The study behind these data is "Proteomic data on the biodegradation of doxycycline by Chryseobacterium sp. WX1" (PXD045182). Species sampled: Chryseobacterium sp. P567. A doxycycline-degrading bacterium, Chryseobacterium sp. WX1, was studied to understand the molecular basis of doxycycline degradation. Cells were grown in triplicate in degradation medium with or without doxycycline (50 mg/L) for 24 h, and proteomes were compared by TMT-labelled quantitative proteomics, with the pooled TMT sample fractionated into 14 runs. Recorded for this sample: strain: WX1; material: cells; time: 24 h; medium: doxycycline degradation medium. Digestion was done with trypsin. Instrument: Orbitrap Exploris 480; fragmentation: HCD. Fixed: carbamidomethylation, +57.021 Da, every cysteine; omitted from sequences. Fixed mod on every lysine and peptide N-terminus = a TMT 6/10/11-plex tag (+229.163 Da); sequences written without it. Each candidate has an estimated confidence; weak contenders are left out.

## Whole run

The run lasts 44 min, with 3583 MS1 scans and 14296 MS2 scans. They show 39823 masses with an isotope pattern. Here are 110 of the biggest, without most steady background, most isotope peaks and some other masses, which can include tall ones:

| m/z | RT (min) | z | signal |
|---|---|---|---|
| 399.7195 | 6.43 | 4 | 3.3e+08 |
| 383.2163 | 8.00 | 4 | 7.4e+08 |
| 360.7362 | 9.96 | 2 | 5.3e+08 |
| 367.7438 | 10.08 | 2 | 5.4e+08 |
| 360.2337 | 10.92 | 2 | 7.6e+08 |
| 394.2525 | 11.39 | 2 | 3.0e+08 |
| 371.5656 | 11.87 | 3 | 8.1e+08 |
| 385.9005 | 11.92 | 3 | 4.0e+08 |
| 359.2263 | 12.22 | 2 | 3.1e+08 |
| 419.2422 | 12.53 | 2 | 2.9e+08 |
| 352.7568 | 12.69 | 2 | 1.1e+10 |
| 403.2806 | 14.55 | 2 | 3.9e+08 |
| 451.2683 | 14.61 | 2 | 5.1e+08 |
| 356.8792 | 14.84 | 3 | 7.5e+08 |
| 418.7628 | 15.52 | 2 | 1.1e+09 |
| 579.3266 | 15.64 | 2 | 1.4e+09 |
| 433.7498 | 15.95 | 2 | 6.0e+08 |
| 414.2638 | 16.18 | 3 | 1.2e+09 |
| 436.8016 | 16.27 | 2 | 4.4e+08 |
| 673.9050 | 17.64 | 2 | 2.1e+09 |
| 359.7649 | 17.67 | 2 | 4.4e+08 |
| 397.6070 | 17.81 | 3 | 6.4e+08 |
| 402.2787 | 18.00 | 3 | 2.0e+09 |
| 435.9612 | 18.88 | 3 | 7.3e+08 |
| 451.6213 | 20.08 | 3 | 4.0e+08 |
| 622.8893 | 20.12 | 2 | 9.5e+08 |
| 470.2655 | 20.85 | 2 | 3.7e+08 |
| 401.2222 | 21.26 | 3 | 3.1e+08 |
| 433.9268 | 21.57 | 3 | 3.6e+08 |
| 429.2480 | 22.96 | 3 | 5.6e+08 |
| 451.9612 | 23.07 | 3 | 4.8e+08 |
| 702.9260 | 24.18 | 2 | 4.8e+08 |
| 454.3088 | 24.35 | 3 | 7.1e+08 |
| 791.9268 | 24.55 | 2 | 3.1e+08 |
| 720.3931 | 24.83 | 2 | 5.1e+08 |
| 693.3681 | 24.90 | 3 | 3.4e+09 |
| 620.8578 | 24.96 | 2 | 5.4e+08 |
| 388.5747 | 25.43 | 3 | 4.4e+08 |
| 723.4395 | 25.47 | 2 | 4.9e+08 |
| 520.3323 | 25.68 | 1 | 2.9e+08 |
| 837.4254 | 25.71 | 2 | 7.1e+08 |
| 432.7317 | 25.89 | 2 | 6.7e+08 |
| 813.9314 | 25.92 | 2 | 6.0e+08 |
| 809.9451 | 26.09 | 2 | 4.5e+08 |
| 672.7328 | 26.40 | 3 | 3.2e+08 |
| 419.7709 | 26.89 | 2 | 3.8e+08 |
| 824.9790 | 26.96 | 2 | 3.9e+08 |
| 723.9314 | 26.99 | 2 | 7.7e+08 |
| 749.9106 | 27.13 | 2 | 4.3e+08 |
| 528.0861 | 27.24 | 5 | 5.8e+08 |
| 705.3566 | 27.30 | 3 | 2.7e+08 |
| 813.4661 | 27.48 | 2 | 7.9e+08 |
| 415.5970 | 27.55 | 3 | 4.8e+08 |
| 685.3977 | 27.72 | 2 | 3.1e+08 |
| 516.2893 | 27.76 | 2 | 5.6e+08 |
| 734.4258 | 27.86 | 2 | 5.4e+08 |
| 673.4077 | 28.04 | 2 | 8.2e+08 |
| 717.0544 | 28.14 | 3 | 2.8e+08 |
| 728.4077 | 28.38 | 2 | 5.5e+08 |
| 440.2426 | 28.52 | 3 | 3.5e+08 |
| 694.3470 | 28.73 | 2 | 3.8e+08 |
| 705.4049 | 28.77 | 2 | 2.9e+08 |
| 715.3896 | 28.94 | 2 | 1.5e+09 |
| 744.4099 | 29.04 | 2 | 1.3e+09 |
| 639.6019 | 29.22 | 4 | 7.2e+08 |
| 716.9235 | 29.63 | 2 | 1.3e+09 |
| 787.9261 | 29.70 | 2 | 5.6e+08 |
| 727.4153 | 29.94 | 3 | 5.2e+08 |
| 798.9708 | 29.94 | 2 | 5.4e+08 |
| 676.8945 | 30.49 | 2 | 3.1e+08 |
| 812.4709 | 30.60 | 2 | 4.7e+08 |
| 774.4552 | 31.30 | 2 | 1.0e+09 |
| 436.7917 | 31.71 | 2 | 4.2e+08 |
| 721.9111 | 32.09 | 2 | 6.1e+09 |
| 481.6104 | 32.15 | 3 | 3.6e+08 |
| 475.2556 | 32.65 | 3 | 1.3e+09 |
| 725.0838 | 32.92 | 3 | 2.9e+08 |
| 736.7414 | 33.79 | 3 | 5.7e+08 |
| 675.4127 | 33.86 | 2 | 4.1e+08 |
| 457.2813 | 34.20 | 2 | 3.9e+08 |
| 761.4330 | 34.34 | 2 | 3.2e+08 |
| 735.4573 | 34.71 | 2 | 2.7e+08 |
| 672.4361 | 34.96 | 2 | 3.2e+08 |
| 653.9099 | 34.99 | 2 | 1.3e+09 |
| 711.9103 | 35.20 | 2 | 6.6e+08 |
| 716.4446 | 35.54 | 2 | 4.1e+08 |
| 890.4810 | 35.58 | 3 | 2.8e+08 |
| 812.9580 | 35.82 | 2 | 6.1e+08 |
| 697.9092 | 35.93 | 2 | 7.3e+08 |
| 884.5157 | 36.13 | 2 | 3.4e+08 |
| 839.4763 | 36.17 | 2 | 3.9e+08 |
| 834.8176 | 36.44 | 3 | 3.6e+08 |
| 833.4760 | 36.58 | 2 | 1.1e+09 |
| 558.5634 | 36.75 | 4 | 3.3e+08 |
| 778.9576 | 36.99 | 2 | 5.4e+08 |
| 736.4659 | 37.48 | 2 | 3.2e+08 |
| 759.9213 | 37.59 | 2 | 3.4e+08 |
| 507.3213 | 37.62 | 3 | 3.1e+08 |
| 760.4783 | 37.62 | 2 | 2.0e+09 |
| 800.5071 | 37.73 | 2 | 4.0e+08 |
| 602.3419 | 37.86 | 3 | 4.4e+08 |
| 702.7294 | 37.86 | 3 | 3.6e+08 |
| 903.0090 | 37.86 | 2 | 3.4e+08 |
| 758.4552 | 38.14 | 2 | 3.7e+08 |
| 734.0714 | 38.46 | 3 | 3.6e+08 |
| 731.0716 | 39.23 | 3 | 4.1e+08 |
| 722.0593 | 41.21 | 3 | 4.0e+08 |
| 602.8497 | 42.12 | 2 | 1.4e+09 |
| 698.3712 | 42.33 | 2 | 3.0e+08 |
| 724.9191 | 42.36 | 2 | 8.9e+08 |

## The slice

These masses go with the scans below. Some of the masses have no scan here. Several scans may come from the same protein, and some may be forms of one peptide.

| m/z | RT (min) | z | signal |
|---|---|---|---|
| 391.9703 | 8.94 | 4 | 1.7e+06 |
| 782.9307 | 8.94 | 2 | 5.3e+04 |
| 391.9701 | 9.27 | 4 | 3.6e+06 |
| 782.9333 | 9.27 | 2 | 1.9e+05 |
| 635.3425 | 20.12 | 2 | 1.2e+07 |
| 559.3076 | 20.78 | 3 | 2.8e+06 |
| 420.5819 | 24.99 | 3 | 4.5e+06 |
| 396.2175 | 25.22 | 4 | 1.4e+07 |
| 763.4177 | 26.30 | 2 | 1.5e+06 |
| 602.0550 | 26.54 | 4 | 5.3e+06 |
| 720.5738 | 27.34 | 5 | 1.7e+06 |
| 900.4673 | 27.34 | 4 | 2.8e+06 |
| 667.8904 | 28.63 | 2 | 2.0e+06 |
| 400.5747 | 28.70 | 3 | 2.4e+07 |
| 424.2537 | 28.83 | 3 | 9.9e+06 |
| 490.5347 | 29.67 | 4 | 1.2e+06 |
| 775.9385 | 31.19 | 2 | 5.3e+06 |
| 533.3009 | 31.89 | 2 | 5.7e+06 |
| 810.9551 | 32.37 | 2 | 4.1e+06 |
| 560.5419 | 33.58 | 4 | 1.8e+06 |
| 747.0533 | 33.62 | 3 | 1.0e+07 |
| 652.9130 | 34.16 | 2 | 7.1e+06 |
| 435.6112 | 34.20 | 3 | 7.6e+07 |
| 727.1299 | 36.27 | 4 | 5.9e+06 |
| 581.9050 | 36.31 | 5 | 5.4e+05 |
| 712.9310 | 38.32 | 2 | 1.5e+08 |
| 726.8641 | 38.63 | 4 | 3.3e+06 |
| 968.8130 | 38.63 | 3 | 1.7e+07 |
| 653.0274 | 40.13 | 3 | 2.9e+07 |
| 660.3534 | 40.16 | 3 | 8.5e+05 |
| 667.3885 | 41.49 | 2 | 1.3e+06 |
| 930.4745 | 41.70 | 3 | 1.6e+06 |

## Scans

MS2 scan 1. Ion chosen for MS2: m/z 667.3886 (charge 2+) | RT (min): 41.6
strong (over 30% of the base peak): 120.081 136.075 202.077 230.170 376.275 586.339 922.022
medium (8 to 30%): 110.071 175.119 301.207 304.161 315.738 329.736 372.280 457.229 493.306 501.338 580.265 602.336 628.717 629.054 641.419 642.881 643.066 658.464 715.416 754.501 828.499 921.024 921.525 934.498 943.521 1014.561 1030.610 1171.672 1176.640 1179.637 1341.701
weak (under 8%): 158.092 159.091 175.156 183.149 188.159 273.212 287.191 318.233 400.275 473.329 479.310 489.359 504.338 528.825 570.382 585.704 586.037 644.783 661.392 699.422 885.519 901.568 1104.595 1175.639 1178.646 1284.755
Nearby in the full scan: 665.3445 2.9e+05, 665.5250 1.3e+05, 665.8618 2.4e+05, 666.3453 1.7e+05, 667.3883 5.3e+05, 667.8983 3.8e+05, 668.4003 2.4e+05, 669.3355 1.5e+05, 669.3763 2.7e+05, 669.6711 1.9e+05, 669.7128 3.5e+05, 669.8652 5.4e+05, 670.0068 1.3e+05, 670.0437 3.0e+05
Interpreted peaks:
| m/z | ion |
|---|---|
| 230.17 | whole tag |
| 120.08 | immonium F |
| 175.12 | y1 |
| 754.50 | b6 |
| 641.42 | b5 |
| 304.16 | y2 |
| 1030.61 | b8 |
| 934.50 | y8 |
| 372.28 | a2 |
| 901.57 | b7 |
| 400.28 | b2 |
| 570.38 | b4 |
| 287.19 | b1 |
| 158.09 | y1-17 |
Matches:
#1 GIIGALFEER (secure, 99%)
Source protein: Organic solvent tolerance protein OstA (EU348_05495, A0A411DJX8, Chryseobacterium indologenes)

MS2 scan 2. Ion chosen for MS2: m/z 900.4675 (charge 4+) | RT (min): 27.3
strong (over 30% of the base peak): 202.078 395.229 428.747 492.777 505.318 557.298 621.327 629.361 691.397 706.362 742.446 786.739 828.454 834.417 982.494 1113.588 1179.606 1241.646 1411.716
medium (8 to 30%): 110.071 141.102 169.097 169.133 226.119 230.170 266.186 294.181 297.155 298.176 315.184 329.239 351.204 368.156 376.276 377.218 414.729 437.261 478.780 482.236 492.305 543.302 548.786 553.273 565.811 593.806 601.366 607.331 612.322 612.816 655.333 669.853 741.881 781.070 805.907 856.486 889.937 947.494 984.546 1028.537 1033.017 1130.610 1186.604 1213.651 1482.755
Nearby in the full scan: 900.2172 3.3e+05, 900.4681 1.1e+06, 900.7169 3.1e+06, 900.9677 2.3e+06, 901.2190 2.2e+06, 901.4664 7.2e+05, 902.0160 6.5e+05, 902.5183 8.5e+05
Interpreted peaks:
| m/z | ion |
|---|---|
| 1241.65 | b8 |
| 621.33 | b8^2 |
| 706.36 | y10^2 |
| 1411.72 | y10 |
| 691.40 | y3 |
| 629.36 | b3 |
| 557.30 | b7^2 |
| 982.49 | y17^2 |
| 786.74 | y21^3 |
| 1113.59 | b7 |
| 492.78 | b6^2 |
| 395.23 | PPVT internal |
| 742.45 | b4 |
| 505.32 | y2 |
| 828.45 | y4 |
| 1179.61 | y21^2 |
| 834.42 | y14^2 |
| 428.75 | b5^2 |
| 297.16 | PAQ internal |
| 294.18 | PPV internal |
| 612.82 | b8-17^2 |
| 376.28 | y1 |
| 856.49 | b5 |
| 1186.60 | y8 |
| 612.32 | b8-18^2 |
| 741.88 | y11^2 |
| 492.31 | b2 |
| 110.07 | immonium H |
| 669.85 | b9^2 |
| 1213.65 | a8 |
| 889.94 | y15-17^2 |
| 315.18 | b3^2 |
| 230.17 | whole tag |
| 984.55 | b6 |
| 548.79 | b7-17^2 |
| 414.73 | y4^2 |
| 298.18 | PVT internal |
| 1028.54 | y6 |
| 1033.02 | y18^2 |
| 1482.76 | y11 |
| 601.37 | a3 |
| 482.24 | PAQGGA internal |
| 226.12 | QP internal |
| 329.24 | b1 |
| 805.91 | y13^2 |
| 655.33 | y17^3 |
| 141.10 | PA-28 internal |
| 169.10 | PA internal |
| 593.81 | y8^2 |
Matches:
#1 VYHINQEQPPVTPAQGGAAPQGTEAHWEK (secure, 99%)
Source protein: C-type cytochrome (EU348_13255, A0A411DP69, Chryseobacterium indologenes)

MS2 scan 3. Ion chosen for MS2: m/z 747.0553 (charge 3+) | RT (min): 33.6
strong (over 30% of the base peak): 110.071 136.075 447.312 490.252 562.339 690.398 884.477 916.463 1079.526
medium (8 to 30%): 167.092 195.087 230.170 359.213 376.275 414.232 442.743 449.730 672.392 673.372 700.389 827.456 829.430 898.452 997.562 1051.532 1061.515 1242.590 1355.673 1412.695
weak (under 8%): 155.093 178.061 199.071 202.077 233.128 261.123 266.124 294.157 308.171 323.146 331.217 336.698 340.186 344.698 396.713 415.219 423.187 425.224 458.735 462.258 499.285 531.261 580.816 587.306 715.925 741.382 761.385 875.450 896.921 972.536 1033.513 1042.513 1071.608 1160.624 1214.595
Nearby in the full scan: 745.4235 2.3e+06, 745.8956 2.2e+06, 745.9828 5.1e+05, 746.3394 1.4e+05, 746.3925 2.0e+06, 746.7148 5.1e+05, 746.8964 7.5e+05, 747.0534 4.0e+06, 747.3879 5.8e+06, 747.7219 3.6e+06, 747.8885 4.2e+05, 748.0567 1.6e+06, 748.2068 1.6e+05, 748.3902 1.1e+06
Interpreted peaks:
| m/z | ion |
|---|---|
| 136.08 | immonium Y |
| 110.07 | immonium H |
| 690.40 | y4 |
| 447.31 | y2 |
| 562.34 | y3 |
| 884.48 | y6 |
| 916.46 | b6 |
| 490.25 | b2 |
| 1079.53 | b7 |
| 230.17 | whole tag |
| 829.43 | b5 |
| 414.23 | y5^2 |
| 898.45 | b6-18 |
| 1242.59 | b8 |
| 700.39 | b4 |
| 359.21 | b1 |
| 376.28 | y1 |
| 195.09 | GH internal |
| 1412.70 | b10 |
| 827.46 | y5 |
| 673.37 | y4-17 |
| 997.56 | y7 |
| 167.09 | GH-28 internal |
| 442.74 | y6^2 |
| 1061.52 | b7-18 |
| 1355.67 | b9 |
| 1051.53 | a7 |
| 672.39 | y4-18 |
| 331.22 | a1 |
| 266.12 | HQ internal |
| 1214.60 | a8 |
| 462.26 | a2 |
| 741.38 | prec-17^3 |
| 1160.62 | y8 |
| 340.19 | PLE internal |
| 499.29 | y7^2 |
| 336.70 | y4-18^2 |
| 875.45 | y13^2 |
| 587.31 | b3 |
| 896.92 | b13^2 |
| 308.17 | IGH internal |
| 323.15 | GHQ internal |
| 580.82 | y8^2 |
| 761.39 | y11-18^2 |
Matches:
#1 EMPLESYYIGHQDAK (secure, 99%)
Source protein: Heme-binding domain-containing protein (QX233_11925, A0AAJ1VK47, Chryseobacterium gambrini)

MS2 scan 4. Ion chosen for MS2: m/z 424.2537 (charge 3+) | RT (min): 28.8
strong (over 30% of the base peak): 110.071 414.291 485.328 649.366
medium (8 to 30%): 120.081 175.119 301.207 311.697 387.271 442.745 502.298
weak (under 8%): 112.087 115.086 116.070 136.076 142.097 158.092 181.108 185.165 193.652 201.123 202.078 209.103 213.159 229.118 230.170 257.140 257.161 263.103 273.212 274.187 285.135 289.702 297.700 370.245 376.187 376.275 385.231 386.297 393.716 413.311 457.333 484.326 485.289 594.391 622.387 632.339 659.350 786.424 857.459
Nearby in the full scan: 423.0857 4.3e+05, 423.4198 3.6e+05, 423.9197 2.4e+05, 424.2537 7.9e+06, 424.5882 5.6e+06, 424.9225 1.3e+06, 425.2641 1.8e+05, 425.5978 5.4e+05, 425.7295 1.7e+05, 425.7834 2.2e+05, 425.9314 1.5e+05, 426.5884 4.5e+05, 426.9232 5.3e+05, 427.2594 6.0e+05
Interpreted peaks:
| m/z | ion |
|---|---|
| 110.07 | immonium H |
| 485.33 | b3 |
| 649.37 | y5 |
| 414.29 | b2 |
| 502.30 | y4 |
| 387.27 | y3 |
| 120.08 | immonium F |
| 175.12 | y1 |
| 301.21 | b1 |
| 442.75 | b6^2 |
| 311.70 | b4^2 |
| 257.16 | y2-17 |
| 386.30 | a2 |
| 457.33 | a3 |
| 393.72 | y6^2 |
| 622.39 | b4 |
| 786.42 | y6 |
| 230.17 | whole tag |
| 158.09 | y1-17 |
| 376.19 | FDI internal |
| 263.10 | FD internal |
| 274.19 | y2 |
| 273.21 | a1 |
| 229.12 | DI internal |
| 594.39 | a4 |
| 201.12 | DI-28 internal |
| 857.46 | y7 |
| 632.34 | y5-17 |
| 257.14 | HF-28 internal |
| 185.17 | IV-28 internal |
| 213.16 | IV internal |
| 285.14 | HF internal |
| 370.25 | y3-17 |
| 112.09 | immonium R-17 |
| 181.11 | AH-28 internal |
| 209.10 | AH internal |
| 385.23 | b5^2 |
Matches:
#1 AIAHFDIVR (secure, 99%)
Source protein: RagB/SusD family nutrient uptake outer membrane protein (EU348_04205, A0A411DJG9, Chryseobacterium indologenes)

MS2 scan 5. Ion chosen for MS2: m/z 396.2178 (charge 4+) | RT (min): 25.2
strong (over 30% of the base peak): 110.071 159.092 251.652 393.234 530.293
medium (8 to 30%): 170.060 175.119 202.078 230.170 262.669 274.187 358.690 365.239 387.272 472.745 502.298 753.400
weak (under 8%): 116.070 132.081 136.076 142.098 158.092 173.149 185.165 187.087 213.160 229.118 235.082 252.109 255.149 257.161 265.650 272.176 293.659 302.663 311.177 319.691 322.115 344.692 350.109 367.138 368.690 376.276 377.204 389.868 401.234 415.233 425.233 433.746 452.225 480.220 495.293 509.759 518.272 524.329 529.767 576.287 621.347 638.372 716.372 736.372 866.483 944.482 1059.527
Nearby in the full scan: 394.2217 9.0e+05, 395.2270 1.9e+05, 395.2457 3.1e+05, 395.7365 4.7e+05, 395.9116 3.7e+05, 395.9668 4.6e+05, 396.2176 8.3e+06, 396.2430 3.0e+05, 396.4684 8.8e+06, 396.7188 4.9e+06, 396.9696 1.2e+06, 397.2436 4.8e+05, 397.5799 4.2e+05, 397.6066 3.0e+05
Interpreted peaks:
| m/z | ion |
|---|---|
| 110.07 | immonium H |
| 159.09 | immonium W |
| 530.29 | b2 |
| 393.23 | b1 |
| 387.27 | y3 |
| 175.12 | y1 |
| 274.19 | y2 |
| 230.17 | whole tag |
| 365.24 | a1 |
| 753.40 | y6 |
| 502.30 | a2 |
| 262.67 | y4^2 |
| 358.69 | b3^2 |
| 472.75 | b5^2 |
| 638.37 | y5 |
| 524.33 | y4 |
| 716.37 | b3 |
| 319.69 | y5^2 |
| 265.65 | b2^2 |
| 736.37 | y6-17 |
| 368.69 | y6-17^2 |
| 433.75 | y7^2 |
| 158.09 | y1-17 |
| 518.27 | y8-17^2 |
| 185.17 | LV-28 internal |
| 377.20 | y6^2 |
| 257.16 | y2-17 |
| 866.48 | y7 |
| 425.23 | y7-17^2 |
| 311.18 | y5-17^2 |
| 252.11 | NH internal |
| 415.23 | b4^2 |
| 480.22 | IDNH internal |
| 229.12 | ID internal |
| 529.77 | b6^2 |
| 367.14 | DNH internal |
| 944.48 | b5 |
| 213.16 | LV internal |
| 136.08 | immonium Y |
| 621.35 | y5-17 |
Matches:
#1 YHWIDNHLVR (secure, 99%)
Source protein: Phosphoheptose isomerase (EU348_09220, A0A411DLV9, Chryseobacterium indologenes)

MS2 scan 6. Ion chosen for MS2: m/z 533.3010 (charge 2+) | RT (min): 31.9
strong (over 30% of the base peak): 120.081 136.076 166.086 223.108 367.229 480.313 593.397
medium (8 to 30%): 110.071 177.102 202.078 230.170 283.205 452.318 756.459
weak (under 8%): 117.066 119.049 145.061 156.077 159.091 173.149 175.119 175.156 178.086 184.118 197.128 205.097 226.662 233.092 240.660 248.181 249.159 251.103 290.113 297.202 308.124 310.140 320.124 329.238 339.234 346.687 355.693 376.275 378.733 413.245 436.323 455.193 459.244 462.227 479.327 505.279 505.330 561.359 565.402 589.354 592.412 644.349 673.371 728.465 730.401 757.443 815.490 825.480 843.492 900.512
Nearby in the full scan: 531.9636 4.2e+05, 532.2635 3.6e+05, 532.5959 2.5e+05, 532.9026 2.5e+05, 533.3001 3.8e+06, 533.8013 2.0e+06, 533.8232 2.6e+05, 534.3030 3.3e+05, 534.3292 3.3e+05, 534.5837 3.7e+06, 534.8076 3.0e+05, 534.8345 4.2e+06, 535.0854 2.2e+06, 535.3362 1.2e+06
Interpreted peaks:
| m/z | ion |
|---|---|
| 480.31 | b2 |
| 136.08 | immonium Y |
| 593.40 | b3 |
| 367.23 | b1 |
| 166.09 | y1 |
| 120.08 | immonium F |
| 223.11 | y2 |
| 230.17 | whole tag |
| 110.07 | immonium H |
| 756.46 | b4 |
| 452.32 | a2 |
| 565.40 | a3 |
| 339.23 | a1 |
| 145.06 | SG internal |
| 251.10 | YS internal |
| 310.14 | y3 |
| 728.47 | a4 |
| 290.11 | YSG-18 internal |
| 233.09 | YS-18 internal |
| 843.49 | b5 |
| 825.48 | b5-18 |
| 117.07 | SG-28 internal |
| 455.19 | y4-18 |
| 308.12 | YSG internal |
| 205.10 | y2-18 |
| 413.25 | b5-18^2 |
| 900.51 | b6 |
| 378.73 | b4^2 |
Matches:
#1 HLIYSGF (secure, 98%)
Source protein: Taurine catabolism dioxygenase TauD (EU348_10555, A0A411DMK7, Chryseobacterium indologenes)

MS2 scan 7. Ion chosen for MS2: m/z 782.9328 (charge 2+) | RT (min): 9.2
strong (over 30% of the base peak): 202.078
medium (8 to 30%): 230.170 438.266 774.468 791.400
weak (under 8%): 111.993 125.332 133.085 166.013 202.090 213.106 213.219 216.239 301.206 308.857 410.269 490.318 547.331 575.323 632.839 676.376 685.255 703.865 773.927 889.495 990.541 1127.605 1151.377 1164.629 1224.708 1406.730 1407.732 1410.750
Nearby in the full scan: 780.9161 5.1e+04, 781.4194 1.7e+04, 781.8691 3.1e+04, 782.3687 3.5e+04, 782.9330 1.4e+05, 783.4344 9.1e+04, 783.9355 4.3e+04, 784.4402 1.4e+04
Interpreted peaks:
| m/z | ion |
|---|---|
| 774.47 | y6 |
| 791.40 | b5 |
| 230.17 | whole tag |
| 438.27 | b2 |
| 889.50 | y7 |
| 990.54 | y8 |
| 301.21 | b1 |
| 490.32 | y2 |
| 575.32 | b3 |
| 1127.61 | y9 |
| 773.93 | prec-18^2 |
| 632.84 | y10^2 |
| 547.33 | a3 |
| 676.38 | b4 |
| 410.27 | a2 |
Matches:
#1 AHHTN(+0.98)GGAVNK (secure, 99%)
Source protein: Glycosyl hydrolase-like 10 domain-containing protein (EU348_01175, A0A411DHN1, Chryseobacterium indologenes)

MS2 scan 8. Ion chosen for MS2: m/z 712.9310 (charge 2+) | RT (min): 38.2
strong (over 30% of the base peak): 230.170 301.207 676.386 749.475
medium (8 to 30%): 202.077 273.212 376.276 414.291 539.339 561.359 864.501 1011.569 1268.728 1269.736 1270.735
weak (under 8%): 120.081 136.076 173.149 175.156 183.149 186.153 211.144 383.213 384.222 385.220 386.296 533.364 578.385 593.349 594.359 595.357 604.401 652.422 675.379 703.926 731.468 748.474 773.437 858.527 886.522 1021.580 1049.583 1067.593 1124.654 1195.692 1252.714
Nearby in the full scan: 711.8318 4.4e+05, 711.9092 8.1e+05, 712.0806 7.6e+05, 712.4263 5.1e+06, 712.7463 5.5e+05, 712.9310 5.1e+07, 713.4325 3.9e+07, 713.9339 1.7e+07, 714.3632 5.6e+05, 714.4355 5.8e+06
Interpreted peaks:
| m/z | ion |
|---|---|
| 749.48 | y4 |
| 676.39 | b4 |
| 230.17 | whole tag |
| 301.21 | b1 |
| 539.34 | y2 |
| 414.29 | b2 |
| 376.28 | y1 |
| 561.36 | b3 |
| 273.21 | a1 |
| 864.50 | y5 |
| 1011.57 | y6 |
| 886.52 | b6 |
| 386.30 | a2 |
| 1124.65 | y7 |
| 1049.58 | b7 |
| 533.36 | a3 |
| 858.53 | a6 |
| 652.42 | y3 |
| 773.44 | b5 |
| 211.14 | PI internal |
| 703.93 | prec-18^2 |
| 183.15 | PI-28 internal |
| 136.08 | immonium Y |
| 120.08 | immonium F |
| 731.47 | y4-18 |
Matches:
#1 ALFDPIYK (secure, 99%)
Source protein: Taurine catabolism dioxygenase TauD (EU348_10555, A0A411DMK7, Chryseobacterium indologenes)

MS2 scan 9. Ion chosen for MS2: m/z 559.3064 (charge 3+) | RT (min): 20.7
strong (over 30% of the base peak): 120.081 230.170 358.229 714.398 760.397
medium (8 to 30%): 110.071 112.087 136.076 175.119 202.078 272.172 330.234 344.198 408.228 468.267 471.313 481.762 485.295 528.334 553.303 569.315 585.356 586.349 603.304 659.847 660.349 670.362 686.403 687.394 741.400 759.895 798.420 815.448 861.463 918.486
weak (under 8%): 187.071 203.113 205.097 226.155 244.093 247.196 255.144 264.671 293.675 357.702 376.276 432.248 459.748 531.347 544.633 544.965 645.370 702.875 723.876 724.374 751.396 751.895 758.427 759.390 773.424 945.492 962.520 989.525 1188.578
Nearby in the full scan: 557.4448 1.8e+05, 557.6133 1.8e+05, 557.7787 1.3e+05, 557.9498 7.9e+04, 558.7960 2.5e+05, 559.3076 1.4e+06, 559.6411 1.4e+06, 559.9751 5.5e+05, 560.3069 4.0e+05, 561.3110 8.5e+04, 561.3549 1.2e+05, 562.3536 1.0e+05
Interpreted peaks:
| m/z | ion |
|---|---|
| 120.08 | immonium F |
| 714.40 | b5 |
| 230.17 | whole tag |
| 358.23 | b1 |
| 585.36 | b4 |
| 481.76 | y9^2 |
| 798.42 | y8-17 |
| 918.49 | b7 |
| 272.17 | y2 |
| 670.36 | y6-17 |
| 569.32 | y5-17 |
| 687.39 | y6 |
| 175.12 | y1 |
| 686.40 | a5 |
| 660.35 | y13^2 M+1 |
| 471.31 | b2 |
| 659.85 | y13^2 |
| 528.33 | b3 |
| 553.30 | prec-18^3 |
| 468.27 | y4-17 |
| 815.45 | y8 |
| 408.23 | y8^2 |
| 603.30 | y12^2 |
| 344.20 | y6^2 |
| 330.23 | a1 |
| 741.40 | y7-17 |
| 861.46 | b6 |
| 112.09 | immonium R-17 |
| 485.30 | y4 |
| 751.90 | b13^2 M+1 |
| 989.53 | b8 |
| 751.40 | b13^2 |
| 255.14 | y2-17 |
| 205.10 | FG internal |
| 945.49 | y9-17 |
| 702.88 | b12^2 |
| 1188.58 | y12-17 |
| 187.07 | GE internal |
| 293.68 | y5^2 |
| 244.09 | GGE internal |
| 962.52 | y9 |
| 758.43 | y7 |
Matches:
#1 QIGGEFGATTGRPR (secure, 99%)
Source protein: Adenylosuccinate synthetase (purA, A0A411DQU9, Chryseobacterium indologenes)

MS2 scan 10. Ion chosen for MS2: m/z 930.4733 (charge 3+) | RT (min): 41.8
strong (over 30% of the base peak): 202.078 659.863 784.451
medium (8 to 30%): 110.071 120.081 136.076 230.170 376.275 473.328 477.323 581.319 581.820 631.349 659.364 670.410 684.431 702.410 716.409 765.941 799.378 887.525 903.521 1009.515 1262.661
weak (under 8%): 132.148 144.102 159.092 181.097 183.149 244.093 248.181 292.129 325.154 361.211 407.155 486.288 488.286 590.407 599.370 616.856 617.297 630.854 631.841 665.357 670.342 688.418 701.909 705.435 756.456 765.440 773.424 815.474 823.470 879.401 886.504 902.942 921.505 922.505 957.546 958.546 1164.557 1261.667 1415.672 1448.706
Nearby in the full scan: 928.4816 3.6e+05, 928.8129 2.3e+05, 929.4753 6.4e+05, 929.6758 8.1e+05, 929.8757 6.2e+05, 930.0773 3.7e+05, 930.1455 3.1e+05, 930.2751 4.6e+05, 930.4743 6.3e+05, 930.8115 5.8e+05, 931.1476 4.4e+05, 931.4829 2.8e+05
Interpreted peaks:
| m/z | ion |
|---|---|
| 230.17 | whole tag |
| 136.08 | immonium Y |
| 799.38 | b4 |
| 376.28 | y1 |
| 477.32 | y2 |
| 1009.52 | b6 |
| 159.09 | immonium W |
| 1415.67 | b9 |
| 1261.67 | y9 |
| 688.42 | y4-17 |
| 705.44 | y4 |
| 921.51 | y6 |
| 670.34 | b3 |
| 590.41 | y3 |
| 879.40 | b5-17 |
Matches:
#1 YNYEPIYQDLPGWSEDITK (secure, 99%)
Source protein: Adenylosuccinate synthetase (purA, A0A411DQU9, Chryseobacterium indologenes)

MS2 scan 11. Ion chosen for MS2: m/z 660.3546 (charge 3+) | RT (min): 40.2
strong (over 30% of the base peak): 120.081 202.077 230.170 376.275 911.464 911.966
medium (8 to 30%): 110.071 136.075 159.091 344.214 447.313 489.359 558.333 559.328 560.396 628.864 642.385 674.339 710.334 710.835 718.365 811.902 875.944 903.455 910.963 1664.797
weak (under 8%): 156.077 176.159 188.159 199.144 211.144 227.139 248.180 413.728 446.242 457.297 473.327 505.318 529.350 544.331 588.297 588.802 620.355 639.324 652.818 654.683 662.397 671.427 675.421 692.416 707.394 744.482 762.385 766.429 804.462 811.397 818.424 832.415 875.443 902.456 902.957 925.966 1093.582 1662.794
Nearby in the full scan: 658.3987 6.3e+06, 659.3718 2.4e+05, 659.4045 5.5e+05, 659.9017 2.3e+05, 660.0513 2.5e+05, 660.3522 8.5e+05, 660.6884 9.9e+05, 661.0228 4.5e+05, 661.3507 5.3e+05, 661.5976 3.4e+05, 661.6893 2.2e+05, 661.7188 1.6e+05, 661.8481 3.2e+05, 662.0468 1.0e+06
Interpreted peaks:
| m/z | ion |
|---|---|
| 230.17 | whole tag |
| 120.08 | immonium F |
| 376.28 | y1 |
| 136.08 | immonium Y |
| 560.40 | y3 |
| 718.37 | y10^2 |
| 344.21 | b1 |
| 447.31 | y2 |
| 544.33 | b3 |
| 457.30 | b2 |
| 675.42 | y4 |
| 654.68 | prec-17^3 |
| 818.42 | y12^2 |
| 707.39 | b4 |
| 804.46 | y5 |
Matches:
#1 NLSYVAFEEDLAK plus a sodium ion in place of a proton (+21.982 Da), site not determined (probable, 90%)
Source protein: Lysophospholipid acyltransferase family protein (EU348_03975, A0A411DJ29, Chryseobacterium indologenes)

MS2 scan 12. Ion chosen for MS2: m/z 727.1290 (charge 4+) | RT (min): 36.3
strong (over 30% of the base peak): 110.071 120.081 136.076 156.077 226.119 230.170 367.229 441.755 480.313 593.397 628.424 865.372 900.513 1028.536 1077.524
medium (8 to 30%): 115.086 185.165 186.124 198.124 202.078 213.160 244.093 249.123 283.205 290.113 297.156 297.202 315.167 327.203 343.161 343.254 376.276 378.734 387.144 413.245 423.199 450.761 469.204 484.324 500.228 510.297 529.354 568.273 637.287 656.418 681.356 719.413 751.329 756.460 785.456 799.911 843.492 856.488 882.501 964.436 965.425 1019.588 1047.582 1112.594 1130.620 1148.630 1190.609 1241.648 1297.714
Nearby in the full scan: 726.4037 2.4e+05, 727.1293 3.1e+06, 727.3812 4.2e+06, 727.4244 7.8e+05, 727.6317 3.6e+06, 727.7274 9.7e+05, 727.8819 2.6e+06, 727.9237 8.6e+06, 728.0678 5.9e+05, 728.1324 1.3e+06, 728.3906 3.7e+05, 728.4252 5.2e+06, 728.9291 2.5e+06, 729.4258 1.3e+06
Compared with scan 6, this peptide measures about 1839.90 Da heavier. Recurring here: that scan's b1, b2, b3, b4, b4^2, b5 and b6.
Interpreted peaks:
| m/z | ion |
|---|---|
| 120.08 | immonium F |
| 593.40 | b3 |
| 480.31 | b2 |
| 226.12 | PQ internal |
| 367.23 | b1 |
| 900.51 | b6 |
| 156.08 | y1 |
| 136.08 | immonium Y |
| 1077.52 | y9 |
| 110.07 | immonium H |
| 230.17 | whole tag |
| 865.37 | y7 |
| 441.76 | b6-18^2 |
| 469.20 | PQAGD internal |
| 964.44 | y8 |
| 756.46 | b4 |
| 1047.58 | b7 |
| 327.20 | LVN internal |
| 450.76 | b6^2 |
| 387.14 | y3 |
| 297.16 | PQA internal |
| 185.17 | VI-28 internal |
| 1190.61 | y10 |
| 198.12 | PQ-28 internal |
| 843.49 | b5 |
| 568.27 | PQAGDV internal |
| 500.23 | y4 |
| 413.25 | b5-18^2 |
| 1019.59 | a7 |
| 378.73 | b4^2 |
| 1148.63 | b8 |
| 213.16 | VI internal |
| 637.29 | y5 |
| 343.16 | AGDV internal |
| 297.20 | b3^2 |
| 882.50 | b6-18 |
| 1130.62 | b8-18 |
| 244.09 | AGD internal |
| 751.33 | y6 |
| 249.12 | FT internal |
| 799.91 | b13-18^2 |
Matches:
#1 HLIYSGFTPQAGDVILVNNHLCAH (secure, 99%)
Source protein: Taurine catabolism dioxygenase TauD (EU348_10555, A0A411DMK7, Chryseobacterium indologenes)

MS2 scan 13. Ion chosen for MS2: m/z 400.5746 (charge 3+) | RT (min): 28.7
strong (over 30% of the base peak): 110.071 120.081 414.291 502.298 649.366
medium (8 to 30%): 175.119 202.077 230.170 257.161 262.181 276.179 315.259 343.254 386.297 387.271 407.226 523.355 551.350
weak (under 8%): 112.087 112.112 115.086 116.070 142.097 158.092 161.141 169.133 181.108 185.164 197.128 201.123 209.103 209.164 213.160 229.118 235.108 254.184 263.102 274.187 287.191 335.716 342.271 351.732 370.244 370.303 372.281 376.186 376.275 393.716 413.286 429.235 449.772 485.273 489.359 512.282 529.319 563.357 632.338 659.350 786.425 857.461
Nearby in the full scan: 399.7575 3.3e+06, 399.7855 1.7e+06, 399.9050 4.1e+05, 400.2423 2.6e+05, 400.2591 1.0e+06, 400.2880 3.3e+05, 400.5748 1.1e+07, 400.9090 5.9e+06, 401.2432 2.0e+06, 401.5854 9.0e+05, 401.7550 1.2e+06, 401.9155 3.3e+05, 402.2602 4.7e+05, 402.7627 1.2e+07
Relative to scan 4, this peptide measures about 71.04 Da lighter. Recurring here: that scan's y1, y2, y3, y4, y5, y6, y6^2 and y7. Moved by the same mass, divided by the ion's charge: scan 4's b2 to 343.25 (b1 here), b3 to 414.29 (b2 here), b4 to 551.35 (b3 here), b4^2 to 276.18 (b3^2 here), b6^2 to 407.23 (b5^2 here).
Interpreted peaks:
| m/z | ion |
|---|---|
| 110.07 | immonium H |
| 414.29 | b2 |
| 120.08 | immonium F |
| 502.30 | y4 |
| 649.37 | y5 |
| 343.25 | b1 |
| 387.27 | y3 |
| 175.12 | y1 |
| 551.35 | b3 |
| 407.23 | b5^2 |
| 276.18 | b3^2 |
| 230.17 | whole tag |
| 523.36 | a3 |
| 257.16 | y2-17 |
| 315.26 | a1 |
| 386.30 | a2 |
| 274.19 | y2 |
| 393.72 | y6^2 |
| 263.10 | FD internal |
| 201.12 | DI-28 internal |
| 158.09 | y1-17 |
| 229.12 | DI internal |
| 185.16 | IV-28 internal |
| 376.19 | FDI internal |
| 857.46 | y7 |
| 485.27 | y4-17 |
| 235.11 | FD-28 internal |
| 786.43 | y6 |
| 112.09 | immonium R-17 |
| 213.16 | IV internal |
| 209.10 | AH internal |
| 370.24 | y3-17 |
| 632.34 | y5-17 |
| 181.11 | AH-28 internal |
| 429.24 | y7^2 |
Matches:
#1 IAHFDIVR (secure, 99%)
Source protein: RagB/SusD family nutrient uptake outer membrane protein (EU348_04205, A0A411DJG9, Chryseobacterium indologenes)

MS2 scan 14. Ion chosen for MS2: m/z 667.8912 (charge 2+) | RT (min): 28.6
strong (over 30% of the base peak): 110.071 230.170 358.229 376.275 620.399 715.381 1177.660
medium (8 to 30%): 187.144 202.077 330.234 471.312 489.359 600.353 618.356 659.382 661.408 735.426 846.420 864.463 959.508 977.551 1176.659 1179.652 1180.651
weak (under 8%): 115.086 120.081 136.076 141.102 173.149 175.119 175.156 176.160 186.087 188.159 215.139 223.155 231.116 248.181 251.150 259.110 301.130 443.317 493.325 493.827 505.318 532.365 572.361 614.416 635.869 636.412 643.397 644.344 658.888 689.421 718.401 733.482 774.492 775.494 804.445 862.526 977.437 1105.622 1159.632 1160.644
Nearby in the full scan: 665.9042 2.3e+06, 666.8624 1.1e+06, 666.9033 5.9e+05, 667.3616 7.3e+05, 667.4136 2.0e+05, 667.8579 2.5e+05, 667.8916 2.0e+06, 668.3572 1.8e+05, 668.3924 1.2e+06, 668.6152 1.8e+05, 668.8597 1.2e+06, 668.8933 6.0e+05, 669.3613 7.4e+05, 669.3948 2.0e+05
Interpreted peaks:
| m/z | ion |
|---|---|
| 620.40 | y3 |
| 230.17 | whole tag |
| 715.38 | b4 |
| 376.28 | y1 |
| 358.23 | b1 |
| 489.36 | y2 |
| 735.43 | y4 |
| 600.35 | b3 |
| 864.46 | y5 |
| 977.55 | y6 |
| 471.31 | b2 |
| 330.23 | a1 |
| 846.42 | b5 |
| 959.51 | b6 |
| 659.38 | prec-17^2 |
| 443.32 | a2 |
| 572.36 | a3 |
| 718.40 | y4-17 |
| 658.89 | prec-18^2 |
Matches:
#1 QIEN(+0.98)MIK (secure, 99%)
Source protein: 6-phosphofructokinase (AOB46_05370, A0A0N0ZZB5, Chryseobacterium indologenes)

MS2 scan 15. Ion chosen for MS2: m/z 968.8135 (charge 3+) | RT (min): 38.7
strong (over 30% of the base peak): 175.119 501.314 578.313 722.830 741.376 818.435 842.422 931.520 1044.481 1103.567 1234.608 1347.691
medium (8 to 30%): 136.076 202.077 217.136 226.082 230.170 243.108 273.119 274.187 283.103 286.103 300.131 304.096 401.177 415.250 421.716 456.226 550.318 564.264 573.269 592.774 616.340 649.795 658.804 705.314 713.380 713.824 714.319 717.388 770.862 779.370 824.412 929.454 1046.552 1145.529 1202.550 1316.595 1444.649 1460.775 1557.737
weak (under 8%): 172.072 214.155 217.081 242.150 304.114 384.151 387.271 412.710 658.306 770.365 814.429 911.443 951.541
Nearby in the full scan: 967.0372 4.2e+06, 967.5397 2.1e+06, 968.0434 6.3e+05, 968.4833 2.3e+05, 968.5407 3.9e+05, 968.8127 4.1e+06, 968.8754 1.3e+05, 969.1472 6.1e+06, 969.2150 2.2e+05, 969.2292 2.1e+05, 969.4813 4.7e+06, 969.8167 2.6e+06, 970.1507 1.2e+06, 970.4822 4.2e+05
Interpreted peaks:
| m/z | ion |
|---|---|
| 1234.61 | y11 |
| 1103.57 | y10 |
| 741.38 | b5 |
| 1044.48 | b8 |
| 842.42 | b6 |
| 501.31 | y4 |
| 578.31 | b4 |
| 1347.69 | y12 |
| 931.52 | y8 |
| 175.12 | y1 |
| 818.44 | y7 |
| 929.45 | b7 |
| 1145.53 | b9 |
| 717.39 | y6 |
| 1202.55 | b10 |
| 1046.55 | y9 |
| 1316.60 | b11 |
| 1444.65 | b12 |
| 1460.78 | y13 |
| 136.08 | immonium Y |
| 243.11 | NQ internal |
| 304.10 | MGD internal |
| 616.34 | y5 |
| 230.17 | whole tag |
| 550.32 | a4 |
| 273.12 | TGN internal |
| 401.18 | TGNQ internal |
| 713.38 | a5 |
| 274.19 | y2 |
| 415.25 | b3 |
| 300.13 | GNQ internal |
| 286.10 | TSD-18 internal |
| 1557.74 | b13 |
| 824.41 | b6-18 |
| 911.44 | b7-18 |
| 304.11 | TSD internal |
| 172.07 | GN internal |
| 214.16 | QL-28 internal |
| 814.43 | a6 |
| 217.08 | DT internal |
| 242.15 | QL internal |
| 387.27 | y3 |
Matches:
#1 GAGYYTSDTGNQLIMGDLTTDNLVR (secure, 99%)
Source protein: RagB/SusD family nutrient uptake outer membrane protein (EU348_04205, A0A411DJG9, Chryseobacterium indologenes)

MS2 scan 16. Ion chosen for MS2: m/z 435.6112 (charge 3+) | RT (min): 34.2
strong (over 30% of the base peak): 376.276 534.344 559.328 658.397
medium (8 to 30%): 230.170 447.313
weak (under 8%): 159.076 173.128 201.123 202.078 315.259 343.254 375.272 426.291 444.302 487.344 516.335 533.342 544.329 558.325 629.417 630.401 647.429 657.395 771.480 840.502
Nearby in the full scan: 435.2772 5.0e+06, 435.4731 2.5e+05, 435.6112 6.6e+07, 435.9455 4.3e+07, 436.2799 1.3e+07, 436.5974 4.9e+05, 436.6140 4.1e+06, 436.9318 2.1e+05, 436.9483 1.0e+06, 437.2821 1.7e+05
Interpreted peaks:
| m/z | ion |
|---|---|
| 559.33 | b3 |
| 534.34 | y3 |
| 658.40 | b4 |
| 376.28 | y1 |
| 447.31 | y2 |
| 230.17 | whole tag |
| 630.40 | y4-17 |
| 343.25 | b1 |
| 771.48 | b5 |
| 647.43 | y4 |
| 629.42 | y4-18 |
| 159.08 | SA internal |
| 444.30 | b2 |
| 516.34 | y3-18 |
| 315.26 | a1 |
| 840.50 | b6-18 |
| 173.13 | LS-28 internal |
| 201.12 | LS internal |
| 426.29 | b2-18 |
Matches:
#1 ITDVLSAK (secure, 99%)
Source protein: Adenylosuccinate synthetase (purA, A0A411DQU9, Chryseobacterium indologenes)

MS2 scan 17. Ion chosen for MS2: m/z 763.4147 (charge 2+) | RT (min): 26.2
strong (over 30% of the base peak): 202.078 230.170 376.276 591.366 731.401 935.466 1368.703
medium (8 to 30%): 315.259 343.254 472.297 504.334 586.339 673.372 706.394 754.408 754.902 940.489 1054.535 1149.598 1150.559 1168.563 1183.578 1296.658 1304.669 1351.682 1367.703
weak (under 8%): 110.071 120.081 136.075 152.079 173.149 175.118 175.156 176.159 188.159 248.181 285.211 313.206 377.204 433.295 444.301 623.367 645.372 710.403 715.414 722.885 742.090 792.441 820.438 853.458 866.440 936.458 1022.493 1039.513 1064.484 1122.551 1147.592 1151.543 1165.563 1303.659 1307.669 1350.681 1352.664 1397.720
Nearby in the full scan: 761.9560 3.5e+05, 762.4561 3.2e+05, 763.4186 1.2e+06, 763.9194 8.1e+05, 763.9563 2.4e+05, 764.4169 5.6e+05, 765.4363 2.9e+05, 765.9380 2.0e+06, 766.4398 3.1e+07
Interpreted peaks:
| m/z | ion |
|---|---|
| 230.17 | whole tag |
| 591.37 | y3 |
| 935.47 | b6 |
| 376.28 | y1 |
| 343.25 | b1 |
| 754.90 | prec-17^2 |
| 472.30 | b2 |
| 1183.58 | y8 |
| 1054.54 | y7 |
| 315.26 | a1 |
| 754.41 | prec-18^2 |
| 940.49 | y6 |
| 1150.56 | b8 |
| 586.34 | b3 |
| 706.39 | y4 |
| 673.37 | b4 |
| 504.33 | y2 |
| 853.46 | y5 |
| 1022.49 | b7 |
| 444.30 | a2 |
| 792.44 | a5 |
| 645.37 | a4 |
| 820.44 | b5 |
| 120.08 | immonium F |
| 1165.56 | y8-18 |
Matches:
#1 LENSFDSQK (secure, 99%)
Source protein: histidine kinase (EU348_05780, A0A411DK31, Chryseobacterium indologenes)

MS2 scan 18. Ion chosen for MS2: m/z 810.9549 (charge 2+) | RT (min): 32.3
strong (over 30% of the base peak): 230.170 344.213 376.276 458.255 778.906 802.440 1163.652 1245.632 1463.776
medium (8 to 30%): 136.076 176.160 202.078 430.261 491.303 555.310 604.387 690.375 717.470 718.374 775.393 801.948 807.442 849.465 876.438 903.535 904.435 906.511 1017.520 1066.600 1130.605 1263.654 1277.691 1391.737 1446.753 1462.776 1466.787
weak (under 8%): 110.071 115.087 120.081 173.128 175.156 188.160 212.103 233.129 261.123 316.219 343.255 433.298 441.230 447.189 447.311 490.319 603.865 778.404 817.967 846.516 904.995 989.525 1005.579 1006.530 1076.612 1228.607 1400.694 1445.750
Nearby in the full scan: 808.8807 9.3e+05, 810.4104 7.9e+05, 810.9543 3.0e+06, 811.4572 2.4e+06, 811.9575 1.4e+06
Interpreted peaks:
| m/z | ion |
|---|---|
| 230.17 | whole tag |
| 376.28 | y1 |
| 458.26 | b2 |
| 802.44 | prec-17^2 |
| 1163.65 | y8 |
| 344.21 | b1 |
| 1245.63 | b9 |
| 904.44 | b6 |
| 903.54 | y6 |
| 604.39 | y3 |
| 430.26 | a2 |
| 491.30 | y2 |
| 717.47 | y4 |
| 1017.52 | b7 |
| 718.37 | b4 |
| 775.39 | b5 |
| 690.38 | a4 |
| 1130.61 | b8 |
| 1277.69 | y9 |
| 1066.60 | y7 |
| 801.95 | prec-18^2 |
| 136.08 | immonium Y |
| 555.31 | b3 |
| 876.44 | a6 |
| 316.22 | a1 |
| 212.10 | NP internal |
| 233.13 | PY-28 internal |
| 846.52 | y5 |
| 1228.61 | b9-17 |
| 989.53 | a7 |
| 447.19 | PYGE internal |
| 441.23 | b2-17 |
| 261.12 | PY internal |
Matches:
#1 NNPYGEILDK (secure, 99%)
Source protein: Lysophospholipid acyltransferase family protein (EU348_03975, A0A411DJ29, Chryseobacterium indologenes)

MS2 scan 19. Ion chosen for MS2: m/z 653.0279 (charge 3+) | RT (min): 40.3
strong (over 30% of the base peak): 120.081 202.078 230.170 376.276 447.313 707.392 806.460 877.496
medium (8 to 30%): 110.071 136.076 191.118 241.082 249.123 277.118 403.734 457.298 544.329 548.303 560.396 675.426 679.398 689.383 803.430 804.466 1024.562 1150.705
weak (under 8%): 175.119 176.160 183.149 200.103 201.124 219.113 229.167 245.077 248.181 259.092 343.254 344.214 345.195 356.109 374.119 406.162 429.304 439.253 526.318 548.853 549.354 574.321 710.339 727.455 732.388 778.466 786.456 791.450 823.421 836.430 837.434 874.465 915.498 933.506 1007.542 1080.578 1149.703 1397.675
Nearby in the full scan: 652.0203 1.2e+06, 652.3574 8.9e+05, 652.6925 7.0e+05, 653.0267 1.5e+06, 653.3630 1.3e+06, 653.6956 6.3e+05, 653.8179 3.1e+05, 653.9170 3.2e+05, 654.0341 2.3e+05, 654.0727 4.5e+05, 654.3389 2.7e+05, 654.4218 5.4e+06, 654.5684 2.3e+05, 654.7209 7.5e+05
Against scan 11, this peptide measures about 21.98 Da lighter. Shared peaks include that scan's b2, b3, b4, y1, y2, y3, y4 and y5.
Interpreted peaks:
| m/z | ion |
|---|---|
| 120.08 | immonium F |
| 447.31 | y2 |
| 376.28 | y1 |
| 707.39 | b4 |
| 877.50 | b6 |
| 806.46 | b5 |
| 230.17 | whole tag |
| 136.08 | immonium Y |
| 675.43 | y4 |
| 560.40 | y3 |
| 544.33 | b3 |
| 277.12 | FE internal |
| 804.47 | y5 |
| 457.30 | b2 |
| 191.12 | AF-28 internal |
| 689.38 | b4-18 |
| 241.08 | EE-18 internal |
| 1024.56 | b7 |
| 249.12 | FE-28 internal |
| 679.40 | a4 |
| 356.11 | EED-18 internal |
| 933.51 | y6 |
| 219.11 | AF internal |
| 526.32 | b3-18 |
| 778.47 | a5 |
| 344.21 | b1 |
| 201.12 | LS internal |
| 374.12 | EED internal |
| 429.30 | a2 |
| 259.09 | EE internal |
| 1397.68 | b10 |
| 245.08 | ED internal |
| 406.16 | FEE internal |
| 915.50 | y6-18 |
| 786.46 | y5-18 |
| 1007.54 | b7-17 |
| 1080.58 | y7 |
Matches:
#1 NLSYVAFEEDLAK (secure, 99%)
Source protein: Lysophospholipid acyltransferase family protein (EU348_03975, A0A411DJ29, Chryseobacterium indologenes)

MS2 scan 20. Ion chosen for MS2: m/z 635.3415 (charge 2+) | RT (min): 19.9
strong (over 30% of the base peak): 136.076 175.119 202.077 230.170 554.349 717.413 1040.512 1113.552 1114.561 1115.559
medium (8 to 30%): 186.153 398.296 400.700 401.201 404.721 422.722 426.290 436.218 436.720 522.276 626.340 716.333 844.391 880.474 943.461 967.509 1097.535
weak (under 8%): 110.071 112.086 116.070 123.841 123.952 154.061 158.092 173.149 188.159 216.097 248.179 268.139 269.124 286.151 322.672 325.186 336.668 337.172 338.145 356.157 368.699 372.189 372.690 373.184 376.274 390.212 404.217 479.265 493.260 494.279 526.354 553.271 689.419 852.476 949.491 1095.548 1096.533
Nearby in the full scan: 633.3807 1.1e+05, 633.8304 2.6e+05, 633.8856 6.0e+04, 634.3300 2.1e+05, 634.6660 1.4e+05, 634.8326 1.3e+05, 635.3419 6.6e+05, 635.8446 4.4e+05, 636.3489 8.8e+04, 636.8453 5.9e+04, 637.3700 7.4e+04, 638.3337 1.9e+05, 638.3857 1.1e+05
Interpreted peaks:
| m/z | ion |
|---|---|
| 230.17 | whole tag |
| 554.35 | b3 |
| 175.12 | y1 |
| 717.41 | b4 |
| 136.08 | immonium Y |
| 880.47 | b5 |
| 426.29 | b2 |
| 844.39 | y6 |
| 943.46 | y7 |
| 398.30 | a2 |
| 716.33 | y5 |
| 967.51 | b6 |
| 626.34 | prec-18^2 |
| 373.18 | y3-17 |
| 286.15 | y2-17 |
| 689.42 | a4 |
| 852.48 | a5 |
| 158.09 | y1-17 |
| 553.27 | y4 |
| 949.49 | b6-18 |
| 390.21 | y3 |
| 112.09 | immonium R-17 |
| 526.35 | a3 |
Matches:
#1 PVQYYSQR (secure, 99%)
Source protein: Taurine catabolism dioxygenase TauD (EU348_10555, A0A411DMK7, Chryseobacterium indologenes)

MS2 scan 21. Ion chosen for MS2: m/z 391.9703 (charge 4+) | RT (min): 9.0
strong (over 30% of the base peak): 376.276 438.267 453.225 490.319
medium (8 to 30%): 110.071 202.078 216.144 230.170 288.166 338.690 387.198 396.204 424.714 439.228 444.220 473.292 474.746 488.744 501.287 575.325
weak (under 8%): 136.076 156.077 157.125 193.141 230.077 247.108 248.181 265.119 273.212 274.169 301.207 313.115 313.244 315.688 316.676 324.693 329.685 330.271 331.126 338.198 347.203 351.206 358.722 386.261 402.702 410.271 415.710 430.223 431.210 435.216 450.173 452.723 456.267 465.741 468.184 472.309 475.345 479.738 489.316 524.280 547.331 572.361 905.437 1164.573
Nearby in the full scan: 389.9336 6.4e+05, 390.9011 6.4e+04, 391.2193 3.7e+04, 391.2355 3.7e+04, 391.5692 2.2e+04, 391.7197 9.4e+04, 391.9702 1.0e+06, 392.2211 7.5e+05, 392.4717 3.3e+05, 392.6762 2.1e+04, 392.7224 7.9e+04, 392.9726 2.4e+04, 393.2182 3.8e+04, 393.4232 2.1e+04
Same neutral mass as scan 7, at another charge and at about the same time. Recurring here: scan 7's b1, b2, b3 and y2.
Interpreted peaks:
| m/z | ion |
|---|---|
| 453.23 | b7^2 |
| 490.32 | y2 |
| 376.28 | y1 |
| 438.27 | b2 |
| 444.22 | b7-18^2 |
| 488.74 | b8^2 |
| 230.17 | whole tag |
| 424.71 | b6^2 |
| 110.07 | immonium H |
| 473.29 | y2-17 |
| 338.69 | b4^2 |
| 396.20 | b5^2 |
| 288.17 | b3^2 |
| 387.20 | b5-18^2 |
| 575.33 | b3 |
| 415.71 | b6-18^2 |
| 479.74 | b8-18^2 |
| 329.69 | b4-18^2 |
| 301.21 | b1 |
| 410.27 | a2 |
| 273.21 | a1 |
| 572.36 | y3-17 |
| 547.33 | a3 |
| 472.31 | y2-18 |
| 230.08 | N(+0.98)GG internal |
| 331.13 | TN(+0.98)GG internal |
| 905.44 | b7 |
Matches:
#1 AHHTN(+0.98)GGAVNK (secure, 99%)
Source protein: Glycosyl hydrolase-like 10 domain-containing protein (EU348_01175, A0A411DHN1, Chryseobacterium indologenes)

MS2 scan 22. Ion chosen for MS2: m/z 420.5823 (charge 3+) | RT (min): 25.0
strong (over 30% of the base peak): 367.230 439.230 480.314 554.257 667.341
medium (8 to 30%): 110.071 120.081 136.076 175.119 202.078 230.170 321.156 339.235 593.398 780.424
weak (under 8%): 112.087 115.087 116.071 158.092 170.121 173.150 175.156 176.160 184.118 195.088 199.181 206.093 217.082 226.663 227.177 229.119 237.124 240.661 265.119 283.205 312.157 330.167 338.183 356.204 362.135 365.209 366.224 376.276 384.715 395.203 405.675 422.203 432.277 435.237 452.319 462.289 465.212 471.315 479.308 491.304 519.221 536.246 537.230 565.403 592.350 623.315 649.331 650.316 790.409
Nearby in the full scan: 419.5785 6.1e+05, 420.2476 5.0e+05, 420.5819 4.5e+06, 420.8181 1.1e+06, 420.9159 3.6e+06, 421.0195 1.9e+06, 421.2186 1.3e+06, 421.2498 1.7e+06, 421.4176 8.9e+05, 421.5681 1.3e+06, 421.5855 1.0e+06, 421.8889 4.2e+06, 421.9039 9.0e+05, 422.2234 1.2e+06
Interpreted peaks:
| m/z | ion |
|---|---|
| 367.23 | b1 |
| 480.31 | b2 |
| 667.34 | y5 |
| 554.26 | y4 |
| 439.23 | y3 |
| 230.17 | whole tag |
| 175.12 | y1 |
| 339.24 | a1 |
| 136.08 | immonium Y |
| 593.40 | b3 |
| 780.42 | y6 |
| 110.07 | immonium H |
| 321.16 | y2-17 |
| 452.32 | a2 |
| 184.12 | b1^2 |
| 199.18 | IL-28 internal |
| 240.66 | b2^2 |
| 338.18 | y2 |
| 237.12 | TY-28 internal |
| 158.09 | y1-17 |
| 537.23 | y4-17 |
| 536.25 | y4-18 |
| 265.12 | TY internal |
| 422.20 | y3-17 |
| 229.12 | LD internal |
| 330.17 | LDT internal |
| 650.32 | y5-17 |
| 227.18 | IL internal |
| 649.33 | y5-18 |
| 312.16 | LDT-18 internal |
| 112.09 | immonium R-17 |
| 217.08 | DT internal |
| 565.40 | a3 |
Matches:
#1 HILLDTYR (secure, 99%)
Source protein: Adenylosuccinate synthetase (purA, A0A411DQU9, Chryseobacterium indologenes)

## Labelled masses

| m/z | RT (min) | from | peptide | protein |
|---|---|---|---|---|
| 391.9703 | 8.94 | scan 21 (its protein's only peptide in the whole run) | AHHTN(+0.98)GGAVNK | Glycosyl hydrolase-like 10 domain-containing protein (A0A411DHN1) (rests on one peptide) |
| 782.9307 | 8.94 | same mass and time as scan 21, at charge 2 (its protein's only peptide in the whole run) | AHHTN(+0.98)GGAVNK | Glycosyl hydrolase-like 10 domain-containing protein (A0A411DHN1) (rests on one peptide) |
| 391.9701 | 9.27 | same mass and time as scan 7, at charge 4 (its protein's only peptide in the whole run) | AHHTN(+0.98)GGAVNK | Glycosyl hydrolase-like 10 domain-containing protein (A0A411DHN1) (rests on one peptide) |
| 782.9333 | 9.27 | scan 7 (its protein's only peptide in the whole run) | AHHTN(+0.98)GGAVNK | Glycosyl hydrolase-like 10 domain-containing protein (A0A411DHN1) (rests on one peptide) |
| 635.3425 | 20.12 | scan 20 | PVQYYSQR | Taurine catabolism dioxygenase TauD (A0A411DMK7) |
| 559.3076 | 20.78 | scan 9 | QIGGEFGATTGRPR | purA |
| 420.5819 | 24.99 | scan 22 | HILLDTYR | purA |
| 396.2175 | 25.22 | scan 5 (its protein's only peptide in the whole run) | YHWIDNHLVR | Phosphoheptose isomerase (A0A411DLV9) (rests on one peptide) |
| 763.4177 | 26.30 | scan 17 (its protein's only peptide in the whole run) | LENSFDSQK | histidine kinase (A0A411DK31) (rests on one peptide) |
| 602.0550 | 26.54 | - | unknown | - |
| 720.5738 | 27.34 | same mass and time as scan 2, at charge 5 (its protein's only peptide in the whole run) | VYHINQEQPPVTPAQGGAAPQGTEAHWEK | C-type cytochrome (A0A411DP69) (rests on one peptide) |
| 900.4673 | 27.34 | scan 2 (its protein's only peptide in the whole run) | VYHINQEQPPVTPAQGGAAPQGTEAHWEK | C-type cytochrome (A0A411DP69) (rests on one peptide) |
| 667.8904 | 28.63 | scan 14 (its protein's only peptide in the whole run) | QIEN(+0.98)MIK | 6-phosphofructokinase (A0A0N0ZZB5) (rests on one peptide) |
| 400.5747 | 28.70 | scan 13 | IAHFDIVR | RagB/SusD family nutrient uptake outer membrane protein (A0A411DJG9) |
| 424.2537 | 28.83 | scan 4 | AIAHFDIVR | RagB/SusD family nutrient uptake outer membrane protein (A0A411DJG9) |
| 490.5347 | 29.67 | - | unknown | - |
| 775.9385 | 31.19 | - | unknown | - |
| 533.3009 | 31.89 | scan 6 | HLIYSGF | Taurine catabolism dioxygenase TauD (A0A411DMK7) |
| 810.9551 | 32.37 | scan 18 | NNPYGEILDK | Lysophospholipid acyltransferase family protein (A0A411DJ29) |
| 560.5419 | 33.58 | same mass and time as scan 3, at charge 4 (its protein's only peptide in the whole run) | EMPLESYYIGHQDAK | Heme-binding domain-containing protein (A0AAJ1VK47) (rests on one peptide) |
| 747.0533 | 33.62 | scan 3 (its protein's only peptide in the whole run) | EMPLESYYIGHQDAK | Heme-binding domain-containing protein (A0AAJ1VK47) (rests on one peptide) |
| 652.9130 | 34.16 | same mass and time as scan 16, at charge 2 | ITDVLSAK | purA |
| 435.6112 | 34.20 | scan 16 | ITDVLSAK | purA |
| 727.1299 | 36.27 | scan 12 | HLIYSGFTPQAGDVILVNNHLCAH | Taurine catabolism dioxygenase TauD (A0A411DMK7) |
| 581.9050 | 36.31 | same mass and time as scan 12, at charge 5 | HLIYSGFTPQAGDVILVNNHLCAH | Taurine catabolism dioxygenase TauD (A0A411DMK7) |
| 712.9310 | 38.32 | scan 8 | ALFDPIYK | Taurine catabolism dioxygenase TauD (A0A411DMK7) |
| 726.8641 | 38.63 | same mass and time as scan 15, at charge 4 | GAGYYTSDTGNQLIMGDLTTDNLVR | RagB/SusD family nutrient uptake outer membrane protein (A0A411DJG9) |
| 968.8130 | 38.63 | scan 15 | GAGYYTSDTGNQLIMGDLTTDNLVR | RagB/SusD family nutrient uptake outer membrane protein (A0A411DJG9) |
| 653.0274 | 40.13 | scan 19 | NLSYVAFEEDLAK | Lysophospholipid acyltransferase family protein (A0A411DJ29) |
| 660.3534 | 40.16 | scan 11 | NLSYVAFEEDLAK, carrying a sodium ion in place of a proton (+21.982 Da) at an undetermined site | Lysophospholipid acyltransferase family protein (A0A411DJ29) |
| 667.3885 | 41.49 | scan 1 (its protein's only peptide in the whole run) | GIIGALFEER | Organic solvent tolerance protein OstA (A0A411DJX8) (rests on one peptide) |
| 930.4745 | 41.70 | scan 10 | YNYEPIYQDLPGWSEDITK | purA |

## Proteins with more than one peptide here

- Scans 4, 13 and 15: 3 peptides of RagB/SusD family nutrient uptake outer membrane protein (EU348_04205, A0A411DJG9, Chryseobacterium indologenes). These scans cover residues 59-83 and 149-157 of its 486 residues.
- Scans 6, 8, 12 and 20: 4 peptides of Taurine catabolism dioxygenase TauD (EU348_10555, A0A411DMK7, Chryseobacterium indologenes). These scans cover residues 132-139, 213-220 and 282-305 of its 365 residues.
- Scans 9, 10, 16 and 22: 4 peptides of Adenylosuccinate synthetase (purA, A0A411DQU9, Chryseobacterium indologenes). These scans cover residues 19-26, 109-116, 291-304 and 365-383 of its 428 residues.
- Scans 11, 18 and 19: 2 peptides of Lysophospholipid acyltransferase family protein (EU348_03975, A0A411DJ29, Chryseobacterium indologenes). These scans cover residues 62-74 and 170-179 of its 613 residues.